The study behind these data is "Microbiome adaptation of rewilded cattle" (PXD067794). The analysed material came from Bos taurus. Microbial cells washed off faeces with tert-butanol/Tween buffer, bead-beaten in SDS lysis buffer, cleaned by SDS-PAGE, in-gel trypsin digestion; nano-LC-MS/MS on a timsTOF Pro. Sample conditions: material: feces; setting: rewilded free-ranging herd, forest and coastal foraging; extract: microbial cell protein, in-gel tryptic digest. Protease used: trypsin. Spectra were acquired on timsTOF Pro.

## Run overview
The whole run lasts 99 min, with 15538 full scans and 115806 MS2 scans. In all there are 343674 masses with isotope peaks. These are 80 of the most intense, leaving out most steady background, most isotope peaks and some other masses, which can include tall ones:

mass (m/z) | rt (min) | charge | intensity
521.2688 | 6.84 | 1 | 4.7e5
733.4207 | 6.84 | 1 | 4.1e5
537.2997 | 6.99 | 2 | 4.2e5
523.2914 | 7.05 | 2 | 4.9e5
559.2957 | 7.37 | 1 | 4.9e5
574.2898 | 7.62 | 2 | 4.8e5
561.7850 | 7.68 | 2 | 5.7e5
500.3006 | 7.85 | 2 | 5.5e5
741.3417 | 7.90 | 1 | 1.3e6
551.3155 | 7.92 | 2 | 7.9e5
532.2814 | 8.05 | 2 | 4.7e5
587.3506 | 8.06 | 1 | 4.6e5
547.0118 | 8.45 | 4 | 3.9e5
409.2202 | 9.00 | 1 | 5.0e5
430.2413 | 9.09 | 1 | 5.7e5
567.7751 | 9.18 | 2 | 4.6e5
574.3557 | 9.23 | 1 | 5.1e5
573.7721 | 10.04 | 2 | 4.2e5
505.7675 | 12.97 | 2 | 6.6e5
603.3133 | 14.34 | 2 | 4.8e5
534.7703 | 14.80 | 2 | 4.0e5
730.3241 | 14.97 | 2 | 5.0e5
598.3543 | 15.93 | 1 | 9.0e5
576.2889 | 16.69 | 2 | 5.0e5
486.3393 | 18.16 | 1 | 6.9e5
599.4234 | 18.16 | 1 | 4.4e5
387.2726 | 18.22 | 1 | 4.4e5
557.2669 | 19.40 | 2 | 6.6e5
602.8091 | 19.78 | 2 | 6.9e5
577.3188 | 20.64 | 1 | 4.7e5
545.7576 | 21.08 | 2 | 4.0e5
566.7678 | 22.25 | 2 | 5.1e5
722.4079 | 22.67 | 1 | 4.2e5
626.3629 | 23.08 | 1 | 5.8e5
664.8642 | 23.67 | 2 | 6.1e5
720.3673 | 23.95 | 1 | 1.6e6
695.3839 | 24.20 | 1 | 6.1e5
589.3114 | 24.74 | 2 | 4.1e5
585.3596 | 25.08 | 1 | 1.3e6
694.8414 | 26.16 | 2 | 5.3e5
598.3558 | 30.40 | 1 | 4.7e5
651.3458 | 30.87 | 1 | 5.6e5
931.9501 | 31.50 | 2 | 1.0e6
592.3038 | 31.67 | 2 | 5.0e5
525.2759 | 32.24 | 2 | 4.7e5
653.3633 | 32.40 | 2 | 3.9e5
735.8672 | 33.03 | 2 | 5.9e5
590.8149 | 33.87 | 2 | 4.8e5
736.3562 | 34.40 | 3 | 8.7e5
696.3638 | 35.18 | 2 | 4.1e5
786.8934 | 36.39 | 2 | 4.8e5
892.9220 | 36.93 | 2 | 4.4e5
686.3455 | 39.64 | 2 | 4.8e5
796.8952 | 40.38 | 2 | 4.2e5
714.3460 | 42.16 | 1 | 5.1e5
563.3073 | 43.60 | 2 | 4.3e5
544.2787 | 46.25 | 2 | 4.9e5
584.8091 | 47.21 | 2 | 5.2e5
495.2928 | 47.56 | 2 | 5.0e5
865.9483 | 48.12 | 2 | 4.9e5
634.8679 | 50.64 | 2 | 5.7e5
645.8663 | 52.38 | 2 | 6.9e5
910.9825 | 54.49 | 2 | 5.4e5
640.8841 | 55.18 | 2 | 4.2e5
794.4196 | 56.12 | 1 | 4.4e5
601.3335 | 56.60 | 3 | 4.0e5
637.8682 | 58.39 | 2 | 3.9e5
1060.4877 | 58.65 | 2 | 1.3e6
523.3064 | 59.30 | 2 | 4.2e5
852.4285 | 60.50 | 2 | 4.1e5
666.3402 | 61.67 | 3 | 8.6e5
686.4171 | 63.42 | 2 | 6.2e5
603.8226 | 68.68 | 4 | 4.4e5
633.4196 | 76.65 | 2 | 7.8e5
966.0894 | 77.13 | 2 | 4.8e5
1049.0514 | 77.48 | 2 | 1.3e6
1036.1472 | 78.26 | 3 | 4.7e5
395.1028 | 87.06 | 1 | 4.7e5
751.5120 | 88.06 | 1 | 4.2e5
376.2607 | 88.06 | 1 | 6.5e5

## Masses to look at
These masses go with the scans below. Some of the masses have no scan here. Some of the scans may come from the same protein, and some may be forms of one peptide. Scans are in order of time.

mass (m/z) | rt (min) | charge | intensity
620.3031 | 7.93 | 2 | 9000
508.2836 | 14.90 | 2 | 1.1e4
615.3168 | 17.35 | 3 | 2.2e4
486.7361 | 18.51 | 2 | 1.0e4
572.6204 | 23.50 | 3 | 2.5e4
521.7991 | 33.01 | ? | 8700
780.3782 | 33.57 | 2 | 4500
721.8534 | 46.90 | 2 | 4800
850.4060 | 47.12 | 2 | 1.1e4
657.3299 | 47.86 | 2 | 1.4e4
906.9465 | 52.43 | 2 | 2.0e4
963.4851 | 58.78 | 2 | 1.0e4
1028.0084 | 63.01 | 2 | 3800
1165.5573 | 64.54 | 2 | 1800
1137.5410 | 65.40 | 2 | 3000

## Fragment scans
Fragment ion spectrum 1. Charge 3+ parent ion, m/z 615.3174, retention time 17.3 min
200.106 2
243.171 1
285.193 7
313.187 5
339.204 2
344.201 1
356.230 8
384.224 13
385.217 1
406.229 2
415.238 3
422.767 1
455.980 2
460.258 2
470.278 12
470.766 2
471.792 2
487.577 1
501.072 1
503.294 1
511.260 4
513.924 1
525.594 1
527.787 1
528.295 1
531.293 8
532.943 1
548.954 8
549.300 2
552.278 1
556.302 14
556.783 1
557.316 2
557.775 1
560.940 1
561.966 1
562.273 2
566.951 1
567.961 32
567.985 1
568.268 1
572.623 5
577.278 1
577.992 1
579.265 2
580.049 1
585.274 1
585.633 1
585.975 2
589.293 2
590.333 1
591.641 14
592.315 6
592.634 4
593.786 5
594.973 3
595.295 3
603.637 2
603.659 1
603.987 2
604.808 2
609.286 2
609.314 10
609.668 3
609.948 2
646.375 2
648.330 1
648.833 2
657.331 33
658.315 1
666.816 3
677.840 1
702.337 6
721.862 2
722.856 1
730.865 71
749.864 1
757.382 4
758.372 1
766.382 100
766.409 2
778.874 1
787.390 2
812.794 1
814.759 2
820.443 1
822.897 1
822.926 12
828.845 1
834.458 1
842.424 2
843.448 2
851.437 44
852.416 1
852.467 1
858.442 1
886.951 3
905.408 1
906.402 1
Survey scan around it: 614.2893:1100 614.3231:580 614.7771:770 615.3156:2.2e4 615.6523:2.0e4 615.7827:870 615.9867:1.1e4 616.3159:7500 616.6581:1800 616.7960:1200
Peak labels:
ion	m/z
y7^2	470.278
y8^2	527.787
y9^2	556.302
y11^2	657.331
y12^2	730.865
y13^2	766.382
y14^2	822.926
y14^3	548.954
y15^2	851.437
y15^3	567.961
y16^2	886.951
y16^3	591.641
b4	313.187
b5	384.224
b6	531.293
b10	905.408
y10-H2O^2	604.808
y11-H2O^2	648.330
y12-H2O^2	721.862
y13-H2O^2	757.382
y15-H2O^2	842.424
a4	285.193
a5	356.230
a6	503.294
parent-H2O^3	609.314
y11-H2O^2 iso1	648.833
Ranking:
1. AAGLAFSDGDHRTEIRK (firm)

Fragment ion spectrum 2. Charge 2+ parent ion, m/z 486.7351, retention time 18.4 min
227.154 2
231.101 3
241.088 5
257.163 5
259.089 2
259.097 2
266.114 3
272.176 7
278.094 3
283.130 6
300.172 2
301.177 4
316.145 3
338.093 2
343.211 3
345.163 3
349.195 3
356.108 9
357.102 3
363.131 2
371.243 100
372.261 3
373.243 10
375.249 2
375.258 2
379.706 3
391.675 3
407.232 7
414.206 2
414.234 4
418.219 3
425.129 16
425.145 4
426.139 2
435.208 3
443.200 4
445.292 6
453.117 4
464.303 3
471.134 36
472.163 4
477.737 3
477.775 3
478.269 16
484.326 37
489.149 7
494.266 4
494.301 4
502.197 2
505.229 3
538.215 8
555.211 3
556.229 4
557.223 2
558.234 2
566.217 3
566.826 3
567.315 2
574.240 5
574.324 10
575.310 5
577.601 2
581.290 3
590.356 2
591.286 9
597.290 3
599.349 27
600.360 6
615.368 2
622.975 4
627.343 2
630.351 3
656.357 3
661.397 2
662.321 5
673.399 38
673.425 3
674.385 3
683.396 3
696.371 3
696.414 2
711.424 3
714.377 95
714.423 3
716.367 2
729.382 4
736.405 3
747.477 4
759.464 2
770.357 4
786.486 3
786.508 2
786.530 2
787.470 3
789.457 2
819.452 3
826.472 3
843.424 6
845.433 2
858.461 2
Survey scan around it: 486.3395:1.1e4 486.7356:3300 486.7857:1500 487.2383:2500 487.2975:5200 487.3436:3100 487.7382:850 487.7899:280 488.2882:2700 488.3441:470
Peak labels:
ion	m/z
y3	371.243
y4	484.326
y5	599.349
y6	714.377
y7	843.424
b2	259.089
b4	489.149
y2-NH3	257.163
y6-H2O	696.371
b3-H2O	356.108
b4-H2O	471.134
a2	231.101
parent-H2O^2	477.737
Ranking:
1. EEDDIPVR (firm)

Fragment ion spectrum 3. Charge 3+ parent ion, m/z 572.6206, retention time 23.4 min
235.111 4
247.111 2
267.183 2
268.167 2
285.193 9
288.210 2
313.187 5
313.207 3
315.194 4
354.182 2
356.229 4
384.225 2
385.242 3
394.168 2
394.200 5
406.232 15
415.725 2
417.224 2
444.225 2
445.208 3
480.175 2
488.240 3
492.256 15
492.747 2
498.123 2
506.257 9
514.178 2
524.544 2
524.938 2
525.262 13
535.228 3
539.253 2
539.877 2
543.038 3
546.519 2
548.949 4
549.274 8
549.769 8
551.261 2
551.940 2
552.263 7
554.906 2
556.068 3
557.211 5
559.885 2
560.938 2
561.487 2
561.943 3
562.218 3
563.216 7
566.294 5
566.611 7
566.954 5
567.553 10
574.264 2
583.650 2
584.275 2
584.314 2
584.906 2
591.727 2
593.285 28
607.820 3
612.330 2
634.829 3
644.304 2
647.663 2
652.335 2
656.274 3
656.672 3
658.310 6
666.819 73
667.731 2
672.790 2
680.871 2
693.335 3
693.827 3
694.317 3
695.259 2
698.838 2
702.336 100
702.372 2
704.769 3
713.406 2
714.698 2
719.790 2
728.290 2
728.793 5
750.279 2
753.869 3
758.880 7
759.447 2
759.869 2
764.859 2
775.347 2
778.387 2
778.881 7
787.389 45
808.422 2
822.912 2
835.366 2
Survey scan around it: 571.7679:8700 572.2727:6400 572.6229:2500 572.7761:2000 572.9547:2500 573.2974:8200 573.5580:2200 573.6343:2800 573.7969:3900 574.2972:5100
Against scan 1, the neutral mass is about 128.09 Da lighter. Recurring here: that scan's b4 and b5. Moved by the same mass, divided by the ion's charge: that scan's y7^2 to 406.232 (y6^2 here), y9^2 to 492.256 (y8^2 here), y11^2 to 593.285 (y10^2 here), y12^2 to 666.819 (y11^2 here), y13^2 to 702.336 (y12^2 here).
Peak labels:
ion	m/z
y6^2	406.232
y8^2	492.256
y9^2	549.769
y10^2	593.285
y11^2	666.819
y12^2	702.336
y13^2	758.880
y13^3	506.257
y14^2	787.389
y14^3	525.262
y15^2	822.912
b4	313.187
b5	384.225
y10-H2O^2	584.275
y11-NH3^2	658.310
y12-H2O^2	693.335
y12-NH3^2	693.827
y14-H2O^2	778.387
y14-NH3^2	778.881
a4	285.193
a5	356.229
parent-H2O^3	566.611
Ranking:
1. AAGLAFSDGDHRTEIR (firm)

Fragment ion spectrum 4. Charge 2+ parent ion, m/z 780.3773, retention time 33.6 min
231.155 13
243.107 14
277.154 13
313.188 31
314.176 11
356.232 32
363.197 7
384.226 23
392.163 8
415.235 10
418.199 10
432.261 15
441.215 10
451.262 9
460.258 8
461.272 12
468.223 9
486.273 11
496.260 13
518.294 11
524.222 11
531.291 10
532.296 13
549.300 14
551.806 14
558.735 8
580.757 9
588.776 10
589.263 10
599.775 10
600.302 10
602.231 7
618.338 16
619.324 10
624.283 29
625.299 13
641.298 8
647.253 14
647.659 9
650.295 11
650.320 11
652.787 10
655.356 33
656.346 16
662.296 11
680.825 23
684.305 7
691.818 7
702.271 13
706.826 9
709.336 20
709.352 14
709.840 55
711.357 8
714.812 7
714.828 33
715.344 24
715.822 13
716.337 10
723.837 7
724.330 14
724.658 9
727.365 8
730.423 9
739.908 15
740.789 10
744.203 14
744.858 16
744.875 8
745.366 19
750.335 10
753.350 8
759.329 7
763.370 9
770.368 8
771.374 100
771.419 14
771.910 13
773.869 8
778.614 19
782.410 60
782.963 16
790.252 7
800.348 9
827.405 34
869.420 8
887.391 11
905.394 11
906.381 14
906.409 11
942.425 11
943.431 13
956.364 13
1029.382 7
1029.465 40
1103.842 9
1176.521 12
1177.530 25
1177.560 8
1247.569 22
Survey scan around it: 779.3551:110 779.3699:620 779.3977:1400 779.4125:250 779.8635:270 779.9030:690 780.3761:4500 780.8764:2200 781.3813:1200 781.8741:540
Compared with scan 3, the neutral mass is about 156.10 Da lighter. Recurring here: that scan's b4 and b5. Moved by the same mass, divided by the ion's charge: scan 3's y11^2 to 588.776 (y10^2 here), y12^2 to 624.283 (y11^2 here), y13^2 to 680.825 (y12^2 here), y14^2 to 709.336 (y13^2 here), y15^2 to 744.858 (y14^2 here).
Peak labels:
ion	m/z
y4	518.294
y5	655.356
y6	770.368
y7	827.405
y8	942.425
y9	1029.465
y10	1176.521
y10^2	588.776
y11	1247.569
y11^2	624.283
y12^2	680.825
y13^2	709.336
y14^2	744.858
b4	313.188
b5	384.226
b6	531.291
b10	905.394
b12^2	599.775
b13^2	650.295
b14^2	714.828
y6-NH3	753.350
b8-H2O	715.344
b10-H2O	887.391
b13-H2O^2	641.298
parent-H2O^2	771.374
y14^2 iso1	745.366
y8 iso1	943.431
Ranking:
1. AAGLAFSDGDHRTEI (firm)

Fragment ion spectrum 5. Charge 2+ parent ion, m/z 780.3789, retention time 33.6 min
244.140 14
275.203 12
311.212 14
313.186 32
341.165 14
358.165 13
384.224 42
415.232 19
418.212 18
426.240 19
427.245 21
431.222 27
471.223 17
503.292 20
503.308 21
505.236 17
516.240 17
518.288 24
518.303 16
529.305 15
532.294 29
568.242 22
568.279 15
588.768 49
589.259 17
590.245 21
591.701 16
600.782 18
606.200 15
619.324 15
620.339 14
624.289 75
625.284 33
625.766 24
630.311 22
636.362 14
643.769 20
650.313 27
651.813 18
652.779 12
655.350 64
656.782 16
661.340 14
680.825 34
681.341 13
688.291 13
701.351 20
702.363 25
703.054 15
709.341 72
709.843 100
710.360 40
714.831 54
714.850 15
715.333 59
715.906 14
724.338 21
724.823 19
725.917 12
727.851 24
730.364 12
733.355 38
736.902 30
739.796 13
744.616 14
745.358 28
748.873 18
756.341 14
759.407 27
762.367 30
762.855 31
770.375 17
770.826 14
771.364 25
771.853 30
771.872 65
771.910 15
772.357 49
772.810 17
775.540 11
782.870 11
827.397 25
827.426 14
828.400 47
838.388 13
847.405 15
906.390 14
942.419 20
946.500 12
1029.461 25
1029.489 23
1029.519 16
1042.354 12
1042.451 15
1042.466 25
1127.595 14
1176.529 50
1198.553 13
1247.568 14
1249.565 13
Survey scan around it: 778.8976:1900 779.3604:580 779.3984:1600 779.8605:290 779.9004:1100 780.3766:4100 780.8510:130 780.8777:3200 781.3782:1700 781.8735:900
The same precursor as scan 4 and at about the same time. Shared peaks include that scan's y8, y9, y10, y10^2, y11, y11^2, y12^2 and y13^2.
Peak labels:
ion	m/z
y4	518.288
y5	655.350
y6	770.375
y7	827.397
y8	942.419
y9	1029.461
y10	1176.529
y10^2	588.768
y11	1247.568
y11^2	624.289
y12^2	680.825
y13^2	709.341
b4	313.186
b5	384.224
b8	733.355
b11	1042.466
b12	1198.553
b13^2	650.313
b14^2	714.831
b8-H2O	715.333
b9-H2O	772.357
parent-H2O^2	771.364
parent-NH3^2	771.872
y13^2 iso1	709.843
Ranking:
1. AAGLAFSDGDHRTEI (firm)

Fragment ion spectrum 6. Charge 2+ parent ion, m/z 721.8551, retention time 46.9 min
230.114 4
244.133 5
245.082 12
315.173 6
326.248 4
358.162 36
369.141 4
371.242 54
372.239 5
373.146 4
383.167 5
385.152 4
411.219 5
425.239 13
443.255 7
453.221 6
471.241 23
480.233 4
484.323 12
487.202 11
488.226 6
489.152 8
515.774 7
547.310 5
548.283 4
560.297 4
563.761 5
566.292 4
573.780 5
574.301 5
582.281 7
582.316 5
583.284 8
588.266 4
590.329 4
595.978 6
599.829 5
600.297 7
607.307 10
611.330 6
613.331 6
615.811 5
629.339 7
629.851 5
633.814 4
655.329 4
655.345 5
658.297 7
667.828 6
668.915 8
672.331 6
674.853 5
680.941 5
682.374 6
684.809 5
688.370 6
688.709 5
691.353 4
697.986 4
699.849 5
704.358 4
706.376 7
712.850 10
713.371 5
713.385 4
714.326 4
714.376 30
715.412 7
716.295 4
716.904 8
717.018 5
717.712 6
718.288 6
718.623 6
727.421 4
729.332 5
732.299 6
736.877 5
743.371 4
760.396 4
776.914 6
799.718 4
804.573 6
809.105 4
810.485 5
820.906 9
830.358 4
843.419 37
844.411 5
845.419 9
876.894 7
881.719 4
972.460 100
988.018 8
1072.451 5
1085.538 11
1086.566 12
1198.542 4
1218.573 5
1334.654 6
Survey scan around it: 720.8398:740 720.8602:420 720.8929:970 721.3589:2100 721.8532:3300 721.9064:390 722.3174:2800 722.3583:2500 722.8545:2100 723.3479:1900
Against scan 2, this peptide measures about 470.24 Da heavier. Recurring here: scan 2's y3, y4, y6 and y7. Moved by the same mass: scan 2's b2 to 729.332 (b6 here).
Peak labels:
ion	m/z
y3	371.242
y4	484.323
y6	714.376
y7	843.419
y8	972.460
y9	1085.538
y10^2	599.829
b2	245.082
b3	358.162
b4	471.241
b5	600.297
b6	729.332
b9	1072.451
y5-NH3	582.316
b5-H2O	582.281
parent-H2O^2	712.850
int(DIPV)	425.239
int(IEED)	487.202
Ranking:
1. EDLIEEDDIPVR (firm)

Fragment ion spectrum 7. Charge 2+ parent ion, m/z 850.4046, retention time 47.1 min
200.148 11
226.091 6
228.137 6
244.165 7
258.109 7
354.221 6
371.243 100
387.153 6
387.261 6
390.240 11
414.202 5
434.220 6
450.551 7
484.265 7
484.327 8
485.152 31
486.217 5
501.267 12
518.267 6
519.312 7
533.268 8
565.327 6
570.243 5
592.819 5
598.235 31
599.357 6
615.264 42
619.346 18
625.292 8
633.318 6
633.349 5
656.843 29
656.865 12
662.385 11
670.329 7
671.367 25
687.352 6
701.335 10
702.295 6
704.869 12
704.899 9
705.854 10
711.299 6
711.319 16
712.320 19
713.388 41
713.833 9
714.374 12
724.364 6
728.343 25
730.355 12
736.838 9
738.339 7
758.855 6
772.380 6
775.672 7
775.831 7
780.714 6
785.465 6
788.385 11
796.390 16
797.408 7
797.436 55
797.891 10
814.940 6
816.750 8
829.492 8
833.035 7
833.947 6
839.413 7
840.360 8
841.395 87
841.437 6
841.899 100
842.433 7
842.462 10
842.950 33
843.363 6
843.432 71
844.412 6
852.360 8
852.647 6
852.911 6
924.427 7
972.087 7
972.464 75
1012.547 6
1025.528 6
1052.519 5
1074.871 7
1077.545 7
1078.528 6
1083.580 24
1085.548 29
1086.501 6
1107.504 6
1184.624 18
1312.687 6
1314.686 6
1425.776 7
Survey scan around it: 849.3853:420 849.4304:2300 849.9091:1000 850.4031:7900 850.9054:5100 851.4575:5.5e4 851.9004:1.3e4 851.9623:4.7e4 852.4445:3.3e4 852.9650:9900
Compared with scan 6, the neutral mass is about 257.10 Da heavier. Shared peaks include that scan's y3, y4, y6, y7, y8 and y9. Shifted by that mass: scan 6's b3 to 615.264 (b5 here), b4 to 728.343 (b6 here).
Peak labels:
ion	m/z
y3	371.243
y4	484.327
y5	599.357
y6	714.374
y7	843.432
y8	972.464
y9	1085.548
b2	258.109
b3	387.153
b5	615.264
b6	728.343
y3-NH3	354.221
b4-NH3	485.152
b5-NH3	598.235
b6-NH3	711.319
b7-NH3	840.360
parent-H2O^2	841.395
parent-NH3^2	841.899
Ranking:
1. QEEDLIEEDDIPVR (firm)

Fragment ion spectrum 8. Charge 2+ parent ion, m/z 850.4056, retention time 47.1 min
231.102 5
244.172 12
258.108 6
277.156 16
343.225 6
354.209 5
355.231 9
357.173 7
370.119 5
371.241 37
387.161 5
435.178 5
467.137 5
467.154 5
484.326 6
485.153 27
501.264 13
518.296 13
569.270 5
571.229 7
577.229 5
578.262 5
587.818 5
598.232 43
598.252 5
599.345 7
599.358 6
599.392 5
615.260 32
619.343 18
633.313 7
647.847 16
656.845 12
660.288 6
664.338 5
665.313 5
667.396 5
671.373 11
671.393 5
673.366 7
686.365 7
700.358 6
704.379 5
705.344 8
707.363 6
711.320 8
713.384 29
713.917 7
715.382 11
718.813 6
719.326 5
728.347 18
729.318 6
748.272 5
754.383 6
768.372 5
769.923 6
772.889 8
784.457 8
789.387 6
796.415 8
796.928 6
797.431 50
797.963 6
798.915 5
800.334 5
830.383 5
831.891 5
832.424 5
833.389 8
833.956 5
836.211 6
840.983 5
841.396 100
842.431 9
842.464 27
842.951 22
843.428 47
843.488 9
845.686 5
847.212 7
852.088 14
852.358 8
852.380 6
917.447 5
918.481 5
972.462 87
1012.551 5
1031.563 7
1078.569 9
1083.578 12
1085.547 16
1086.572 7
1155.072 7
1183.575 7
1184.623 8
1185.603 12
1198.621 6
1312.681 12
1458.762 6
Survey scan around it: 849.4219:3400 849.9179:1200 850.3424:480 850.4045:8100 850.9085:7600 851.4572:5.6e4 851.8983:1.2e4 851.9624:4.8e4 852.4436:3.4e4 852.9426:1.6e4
Same precursor as scan 7 and at about the same time. Shared peaks include that scan's b5, b6, y3, y4, y5, y7, y8 and y9.
Peak labels:
ion	m/z
y3	371.241
y4	484.326
y5	599.345
y7	843.428
y8	972.462
y9	1085.547
y10	1198.621
b2	258.108
b5	615.260
b6	728.347
y3-NH3	354.209
b3-NH3	370.119
b4-NH3	485.153
b5-NH3	598.232
b6-NH3	711.320
parent-H2O^2	841.396
Ranking:
1. QEEDLIEEDDIPVR (firm)

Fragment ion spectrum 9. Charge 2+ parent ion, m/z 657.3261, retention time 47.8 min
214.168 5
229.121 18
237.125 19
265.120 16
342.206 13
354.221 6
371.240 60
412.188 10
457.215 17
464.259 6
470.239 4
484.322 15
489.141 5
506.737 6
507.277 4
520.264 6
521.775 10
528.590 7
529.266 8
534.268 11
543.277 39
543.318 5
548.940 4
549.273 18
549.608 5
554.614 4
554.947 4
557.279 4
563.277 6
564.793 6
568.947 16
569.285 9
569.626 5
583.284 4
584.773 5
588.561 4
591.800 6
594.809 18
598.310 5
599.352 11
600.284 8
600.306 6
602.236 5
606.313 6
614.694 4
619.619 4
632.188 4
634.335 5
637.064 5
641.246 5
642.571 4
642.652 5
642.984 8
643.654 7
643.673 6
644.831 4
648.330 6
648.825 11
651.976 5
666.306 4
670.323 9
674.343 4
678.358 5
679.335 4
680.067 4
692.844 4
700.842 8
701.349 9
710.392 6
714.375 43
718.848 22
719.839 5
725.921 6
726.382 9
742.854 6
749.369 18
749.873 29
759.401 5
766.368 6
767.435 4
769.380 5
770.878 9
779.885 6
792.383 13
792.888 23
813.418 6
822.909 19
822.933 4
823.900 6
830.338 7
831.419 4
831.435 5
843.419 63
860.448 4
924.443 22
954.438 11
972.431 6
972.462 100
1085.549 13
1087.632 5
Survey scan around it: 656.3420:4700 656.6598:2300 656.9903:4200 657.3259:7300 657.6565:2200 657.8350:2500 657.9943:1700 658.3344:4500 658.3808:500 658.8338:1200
Against scan 6, the neutral mass is about 129.06 Da lighter. The peaks in common include scan 6's y3, y4, y6, y7, y8 and y9. Shifted by that mass: that scan's b6 to 600.284 (b5 here).
Peak labels:
ion	m/z
y3	371.240
y4	484.322
y5	599.352
y6	714.375
y7	843.419
y8	972.462
y9	1085.549
y9^2	543.277
b2	229.121
b3	342.206
b5	600.284
b7	830.338
y8-H2O	954.438
y9-H2O^2	534.268
parent-H2O^2	648.330
parent-NH3^2	648.825
Ranking:
1. DLIEEDDIPVR (good)

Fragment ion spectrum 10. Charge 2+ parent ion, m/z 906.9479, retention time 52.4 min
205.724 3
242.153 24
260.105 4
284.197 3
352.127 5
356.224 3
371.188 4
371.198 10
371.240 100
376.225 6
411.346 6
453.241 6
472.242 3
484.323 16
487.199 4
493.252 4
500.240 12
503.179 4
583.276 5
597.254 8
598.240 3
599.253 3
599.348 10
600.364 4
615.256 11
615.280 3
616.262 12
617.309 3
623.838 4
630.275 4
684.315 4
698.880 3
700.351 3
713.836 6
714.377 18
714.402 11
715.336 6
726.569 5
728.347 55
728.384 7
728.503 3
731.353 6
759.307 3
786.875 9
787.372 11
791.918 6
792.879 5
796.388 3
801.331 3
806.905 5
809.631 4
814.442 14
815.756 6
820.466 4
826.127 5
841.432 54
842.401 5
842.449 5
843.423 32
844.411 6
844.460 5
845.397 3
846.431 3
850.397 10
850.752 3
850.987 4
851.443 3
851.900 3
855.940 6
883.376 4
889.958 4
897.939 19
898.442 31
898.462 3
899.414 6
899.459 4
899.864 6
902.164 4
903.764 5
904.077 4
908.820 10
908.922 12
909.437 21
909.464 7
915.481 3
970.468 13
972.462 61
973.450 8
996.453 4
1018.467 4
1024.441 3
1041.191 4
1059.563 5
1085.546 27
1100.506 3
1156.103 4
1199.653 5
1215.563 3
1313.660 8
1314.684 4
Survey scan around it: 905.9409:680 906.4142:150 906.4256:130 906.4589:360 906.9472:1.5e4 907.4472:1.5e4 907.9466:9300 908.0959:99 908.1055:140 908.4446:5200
Relative to scan 8, this peptide measures about 113.08 Da heavier. Recurring here: scan 8's y3, y4, y5, y7, y8 and y9. Moved by the same mass: scan 8's b2 to 371.188 (b3 here), b5 to 728.347 (b6 here), b6 to 841.432 (b7 here).
Peak labels:
ion	m/z
y3	371.240
y4	484.323
y5	599.348
y6	714.377
y7	843.423
y8	972.462
y9	1085.546
y11	1313.660
y14^2	850.397
b2	242.153
b3	371.188
b4	500.240
b5	615.256
b6	728.347
b7	841.432
b8	970.468
b5-H2O	597.254
b5-NH3	598.240
a4	472.242
a6	700.351
parent-H2O^2	897.939
parent-NH3^2	898.442
int(EEDL)	487.199
Ranking:
1. LQEEDLIEEDDIPVR (firm)

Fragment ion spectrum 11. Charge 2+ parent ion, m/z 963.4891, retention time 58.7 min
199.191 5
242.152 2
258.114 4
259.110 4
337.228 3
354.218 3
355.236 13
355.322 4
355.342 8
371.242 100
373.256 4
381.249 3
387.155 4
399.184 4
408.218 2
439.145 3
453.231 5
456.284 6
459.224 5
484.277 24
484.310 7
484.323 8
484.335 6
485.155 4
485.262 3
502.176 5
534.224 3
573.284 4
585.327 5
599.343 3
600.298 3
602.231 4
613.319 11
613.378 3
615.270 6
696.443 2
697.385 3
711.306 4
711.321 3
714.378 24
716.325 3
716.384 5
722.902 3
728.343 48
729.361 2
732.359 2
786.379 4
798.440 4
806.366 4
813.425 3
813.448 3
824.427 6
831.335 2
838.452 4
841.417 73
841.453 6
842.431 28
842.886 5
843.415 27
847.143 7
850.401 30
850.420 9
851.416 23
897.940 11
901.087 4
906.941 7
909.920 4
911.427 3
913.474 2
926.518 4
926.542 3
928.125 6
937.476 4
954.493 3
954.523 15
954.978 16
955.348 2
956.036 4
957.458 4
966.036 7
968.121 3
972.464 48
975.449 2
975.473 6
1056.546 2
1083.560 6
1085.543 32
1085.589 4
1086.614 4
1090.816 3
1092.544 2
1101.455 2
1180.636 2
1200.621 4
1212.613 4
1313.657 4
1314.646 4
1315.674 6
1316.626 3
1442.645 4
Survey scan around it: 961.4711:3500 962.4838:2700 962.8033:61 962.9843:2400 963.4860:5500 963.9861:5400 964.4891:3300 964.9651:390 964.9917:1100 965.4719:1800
Compared with scan 10, the neutral mass is about 113.08 Da heavier. Shared peaks include scan 10's y4, y5, y6, y7, y8, y9, y11 and y14^2. Shifted by that mass: that scan's b2 to 355.236 (b3 here), b3 to 484.277 (b4 here), b4 to 613.319 (b5 here), b5 to 728.343 (b6 here), b6 to 841.417 (b7 here).
Peak labels:
ion	m/z
y3	371.242
y4	484.323
y5	599.343
y6	714.378
y7	843.415
y8	972.464
y9	1085.543
y11	1313.657
y13^2	786.379
y14^2	850.401
y15^2	906.941
b3	355.236
b4	484.277
b5	613.319
b6	728.343
b7	841.417
b8	954.523
b9	1083.560
b10	1212.613
b12	1442.645
y3-NH3	354.218
y10-H2O	1180.636
y15-H2O^2	897.940
b3-H2O	337.228
b6-NH3	711.321
b8-NH3	937.476
a4	456.284
a5	585.327
a8	926.518
parent-H2O^2	954.493
parent-NH3^2	954.978
int(LQ)	242.152
int(LIEE)	485.262
int(QEED)	502.176
Ranking:
1. LLQEEDLIEEDDIPVR (firm)

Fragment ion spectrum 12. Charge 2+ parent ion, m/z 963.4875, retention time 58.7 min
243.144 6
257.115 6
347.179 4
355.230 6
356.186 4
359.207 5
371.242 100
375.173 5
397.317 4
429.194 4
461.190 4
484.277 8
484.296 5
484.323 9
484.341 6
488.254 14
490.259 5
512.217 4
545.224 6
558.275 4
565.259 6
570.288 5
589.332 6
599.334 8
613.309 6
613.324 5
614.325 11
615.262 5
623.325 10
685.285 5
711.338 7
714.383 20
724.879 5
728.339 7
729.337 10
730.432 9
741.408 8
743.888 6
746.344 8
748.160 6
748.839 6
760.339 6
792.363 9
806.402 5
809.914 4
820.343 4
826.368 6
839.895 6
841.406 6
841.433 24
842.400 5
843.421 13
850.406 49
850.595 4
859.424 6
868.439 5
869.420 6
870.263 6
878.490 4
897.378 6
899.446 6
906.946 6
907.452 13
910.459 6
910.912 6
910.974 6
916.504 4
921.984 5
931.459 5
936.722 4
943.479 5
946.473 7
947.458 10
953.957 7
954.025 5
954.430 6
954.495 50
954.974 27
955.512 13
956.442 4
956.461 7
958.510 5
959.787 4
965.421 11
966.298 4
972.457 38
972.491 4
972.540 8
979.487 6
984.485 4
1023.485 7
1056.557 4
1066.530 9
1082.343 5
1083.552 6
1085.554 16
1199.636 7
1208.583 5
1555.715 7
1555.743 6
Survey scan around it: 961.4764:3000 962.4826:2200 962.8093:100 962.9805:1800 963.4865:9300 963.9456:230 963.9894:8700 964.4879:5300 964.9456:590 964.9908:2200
Same precursor as scan 11 and at about the same time. The peaks in common include that scan's y3, y4, y6, y7, y8, y9, y14^2 and y15^2.
Peak labels:
ion	m/z
y3	371.242
y4	484.323
y6	714.383
y7	843.421
y8	972.457
y9	1085.554
y14^2	850.406
y15^2	906.946
b3	355.230
b4	484.277
b5	613.324
b6	728.339
b7	841.433
b9	1083.552
b13	1555.743
y14-H2O^2	841.406
b9-NH3	1066.530
parent-H2O^2	954.495
parent-NH3^2	954.974
y15^2 iso1	907.452
Ranking:
1. LLQEEDLIEEDDIPVR (firm)

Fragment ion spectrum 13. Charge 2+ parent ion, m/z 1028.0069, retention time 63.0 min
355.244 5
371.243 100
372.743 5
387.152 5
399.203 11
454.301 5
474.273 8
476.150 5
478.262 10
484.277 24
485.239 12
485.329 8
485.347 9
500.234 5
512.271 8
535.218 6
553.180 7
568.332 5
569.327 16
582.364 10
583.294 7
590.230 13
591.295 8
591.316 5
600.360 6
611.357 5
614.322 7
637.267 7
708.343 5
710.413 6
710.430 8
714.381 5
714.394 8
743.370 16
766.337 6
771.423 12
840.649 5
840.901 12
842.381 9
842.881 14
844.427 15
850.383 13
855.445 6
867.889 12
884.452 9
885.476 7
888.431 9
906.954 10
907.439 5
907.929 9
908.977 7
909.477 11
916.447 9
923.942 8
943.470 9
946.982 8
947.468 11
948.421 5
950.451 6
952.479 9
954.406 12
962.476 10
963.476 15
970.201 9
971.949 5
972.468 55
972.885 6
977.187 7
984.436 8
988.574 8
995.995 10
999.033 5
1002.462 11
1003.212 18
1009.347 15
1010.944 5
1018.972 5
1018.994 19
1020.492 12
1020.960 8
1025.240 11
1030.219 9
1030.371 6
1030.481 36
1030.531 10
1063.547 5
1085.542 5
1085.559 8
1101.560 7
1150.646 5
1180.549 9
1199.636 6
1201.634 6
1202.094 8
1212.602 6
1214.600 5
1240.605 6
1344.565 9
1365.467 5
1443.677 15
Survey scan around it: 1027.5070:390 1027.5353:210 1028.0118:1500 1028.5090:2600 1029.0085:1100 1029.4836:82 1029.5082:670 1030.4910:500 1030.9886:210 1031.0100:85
Compared with scan 11, the neutral mass is about 129.04 Da heavier. The peaks in common include scan 11's y3, y6, y8, y9 and y15^2. Shifted by that mass: that scan's b3 to 484.277 (b4 here), b9 to 1212.602 (b10 here).
Peak labels:
ion	m/z
y3	371.243
y6	714.381
y8	972.468
y9	1085.542
y15^2	906.954
y16^2	963.476
b4	484.277
b10	1212.602
y10-NH3^2	591.316
b8-H2O	952.479
parent-H2O^2	1018.994
int(QEE)	387.152
int(LQEE)	500.234
Ranking:
1. ELLQEEDLIEEDDIPVR (firm)

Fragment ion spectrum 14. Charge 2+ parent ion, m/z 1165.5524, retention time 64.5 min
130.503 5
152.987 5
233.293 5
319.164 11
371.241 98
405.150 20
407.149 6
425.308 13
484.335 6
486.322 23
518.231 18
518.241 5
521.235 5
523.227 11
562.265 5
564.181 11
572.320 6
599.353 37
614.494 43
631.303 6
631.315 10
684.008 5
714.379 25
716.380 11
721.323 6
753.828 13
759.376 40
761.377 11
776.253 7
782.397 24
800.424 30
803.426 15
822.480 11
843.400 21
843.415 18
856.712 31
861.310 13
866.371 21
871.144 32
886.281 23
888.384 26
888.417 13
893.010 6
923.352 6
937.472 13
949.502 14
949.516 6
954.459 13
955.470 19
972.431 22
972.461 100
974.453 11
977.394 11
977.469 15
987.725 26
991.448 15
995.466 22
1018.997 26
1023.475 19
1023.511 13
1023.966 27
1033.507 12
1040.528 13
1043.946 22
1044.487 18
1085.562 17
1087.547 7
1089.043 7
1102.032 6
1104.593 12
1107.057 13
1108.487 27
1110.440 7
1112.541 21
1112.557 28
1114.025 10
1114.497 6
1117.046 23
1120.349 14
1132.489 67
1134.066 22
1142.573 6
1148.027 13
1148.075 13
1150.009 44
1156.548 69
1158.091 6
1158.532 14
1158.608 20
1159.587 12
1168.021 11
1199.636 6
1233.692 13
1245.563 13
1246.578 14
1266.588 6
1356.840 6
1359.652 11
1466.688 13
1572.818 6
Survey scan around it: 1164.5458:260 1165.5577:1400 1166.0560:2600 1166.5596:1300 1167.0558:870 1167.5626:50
Against scan 13, this peptide measures about 275.09 Da heavier. The peaks in common include scan 13's y3, y6, y8 and y9. Moved by the same mass: that scan's b4 to 759.376 (b6 here).
Peak labels:
ion	m/z
y3	371.241
y5	599.353
y6	714.379
y7	843.415
y8	972.461
y9	1085.562
b3	405.150
b4	518.231
b5	631.315
b6	759.376
b7	888.417
b9	1132.489
b10	1245.563
y8-H2O	954.459
y17-H2O^2	1018.997
parent-H2O^2	1156.548
Ranking:
1. [Carbamidomethyl]-AM[Oxidation]ELLQEEDLIEEDDIPVR (fair)

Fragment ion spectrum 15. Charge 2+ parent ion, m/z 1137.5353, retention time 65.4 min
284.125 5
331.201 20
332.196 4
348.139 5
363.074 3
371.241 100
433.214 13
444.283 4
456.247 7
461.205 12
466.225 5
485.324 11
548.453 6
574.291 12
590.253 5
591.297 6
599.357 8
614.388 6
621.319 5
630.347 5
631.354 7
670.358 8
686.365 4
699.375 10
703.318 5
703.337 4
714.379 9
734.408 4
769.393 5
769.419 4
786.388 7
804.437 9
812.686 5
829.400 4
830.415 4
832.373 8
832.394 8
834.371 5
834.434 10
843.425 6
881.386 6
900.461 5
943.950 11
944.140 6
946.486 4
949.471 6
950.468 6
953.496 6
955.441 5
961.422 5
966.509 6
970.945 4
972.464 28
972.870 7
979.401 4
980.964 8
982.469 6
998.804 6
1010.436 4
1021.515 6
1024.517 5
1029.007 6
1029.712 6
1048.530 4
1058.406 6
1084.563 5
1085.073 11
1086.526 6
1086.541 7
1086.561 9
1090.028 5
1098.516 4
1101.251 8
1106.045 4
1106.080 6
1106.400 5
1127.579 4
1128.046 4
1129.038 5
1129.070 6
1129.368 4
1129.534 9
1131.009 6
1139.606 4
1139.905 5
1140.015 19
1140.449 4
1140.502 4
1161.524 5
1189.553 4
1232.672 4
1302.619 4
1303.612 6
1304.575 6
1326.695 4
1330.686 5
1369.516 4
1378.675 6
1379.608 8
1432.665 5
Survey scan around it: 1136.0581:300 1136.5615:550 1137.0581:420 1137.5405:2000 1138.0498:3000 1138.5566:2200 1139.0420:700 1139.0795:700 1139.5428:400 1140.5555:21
Compared with scan 13, the neutral mass is about 219.06 Da heavier. Shared peaks include scan 13's y3, y6 and y8. Moved by the same mass: scan 13's b4 to 703.337 (b6 here).
Peak labels:
ion	m/z
y3	371.241
y5	599.357
y6	714.379
y7	843.425
y8	972.464
y13^2	786.388
b4	461.205
b5	574.291
b6	703.337
b7	832.373
b8	961.422
b10	1189.553
b11	1302.619
y8-NH3	955.441
b3-CH4SO	284.125
a4	433.214
parent-NH3^2	1129.038
parent-NH3^2 iso1	1129.534
Ranking:
1. AM[Oxidation]ELLQ[Deamidated]EEDLIEEDDIPVR (firm)

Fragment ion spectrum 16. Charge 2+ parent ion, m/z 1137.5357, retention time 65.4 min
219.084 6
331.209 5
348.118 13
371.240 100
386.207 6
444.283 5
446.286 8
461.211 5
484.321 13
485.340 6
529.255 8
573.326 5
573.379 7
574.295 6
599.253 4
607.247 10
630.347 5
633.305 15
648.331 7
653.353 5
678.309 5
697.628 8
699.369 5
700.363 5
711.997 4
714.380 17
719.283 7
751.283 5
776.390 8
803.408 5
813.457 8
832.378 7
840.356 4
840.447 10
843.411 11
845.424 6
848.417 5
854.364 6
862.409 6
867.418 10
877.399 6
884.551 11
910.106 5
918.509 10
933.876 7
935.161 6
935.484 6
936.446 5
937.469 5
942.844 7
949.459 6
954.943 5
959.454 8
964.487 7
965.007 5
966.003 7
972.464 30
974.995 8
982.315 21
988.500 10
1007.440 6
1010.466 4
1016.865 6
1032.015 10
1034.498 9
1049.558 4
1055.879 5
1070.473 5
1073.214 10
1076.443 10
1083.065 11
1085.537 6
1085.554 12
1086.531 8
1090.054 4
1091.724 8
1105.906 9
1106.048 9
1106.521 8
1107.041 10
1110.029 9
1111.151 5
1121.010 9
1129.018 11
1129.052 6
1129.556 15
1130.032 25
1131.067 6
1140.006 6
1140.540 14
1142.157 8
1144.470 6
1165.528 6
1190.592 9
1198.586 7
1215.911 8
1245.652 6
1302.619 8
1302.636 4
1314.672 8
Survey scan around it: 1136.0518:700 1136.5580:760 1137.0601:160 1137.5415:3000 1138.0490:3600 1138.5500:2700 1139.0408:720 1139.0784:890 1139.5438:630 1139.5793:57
The same precursor as scan 15 and at about the same time. Recurring here: that scan's b4, b5, b7, b11, y3, y6, y7 and y8.
Peak labels:
ion	m/z
y3	371.240
y4	484.321
y6	714.380
y7	843.411
y8	972.464
y9	1085.554
b2	219.084
b3	348.118
b4	461.211
b5	574.295
b7	832.378
b9	1076.443
b11	1302.619
y11-H2O^2	648.331
parent-NH3^2	1129.018
Ranking:
1. AM[Oxidation]ELLQ[Deamidated]EEDLIEEDDIPVR (good)

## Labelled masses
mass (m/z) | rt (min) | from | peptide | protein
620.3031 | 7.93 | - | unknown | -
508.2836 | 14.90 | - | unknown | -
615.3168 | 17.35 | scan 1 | AAGLAFSDGDHRTEIRK | C4
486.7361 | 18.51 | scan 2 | EEDDIPVR | C4
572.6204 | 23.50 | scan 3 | AAGLAFSDGDHRTEIR | C4
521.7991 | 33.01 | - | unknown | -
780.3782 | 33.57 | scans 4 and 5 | AAGLAFSDGDHRTEI | C4
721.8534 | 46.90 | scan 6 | EDLIEEDDIPVR | C4
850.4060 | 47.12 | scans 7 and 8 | QEEDLIEEDDIPVR | C4
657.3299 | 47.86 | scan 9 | DLIEEDDIPVR | C4
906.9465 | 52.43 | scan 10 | LQEEDLIEEDDIPVR | C4
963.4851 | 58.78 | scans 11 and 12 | LLQEEDLIEEDDIPVR | C4
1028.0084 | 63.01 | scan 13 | ELLQEEDLIEEDDIPVR | C4
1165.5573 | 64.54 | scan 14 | [Carbamidomethyl]-AM[Oxidation]ELLQEEDLIEEDDIPVR (uncertain) | C4, if the peptide is right
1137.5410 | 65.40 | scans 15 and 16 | AM[Oxidation]ELLQ[Deamidated]EEDLIEEDDIPVR | C4

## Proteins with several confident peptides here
- Scans 1, 2, 3, 4, 5, 6, 7, 8, 9, 10, 11, 12, 13, 15 and 16: 11 peptides of Complement C4 (C4, P01030). These scans cover residues 647-663 and 755-773 of its 1741 residues. Scan 14 may belong here too.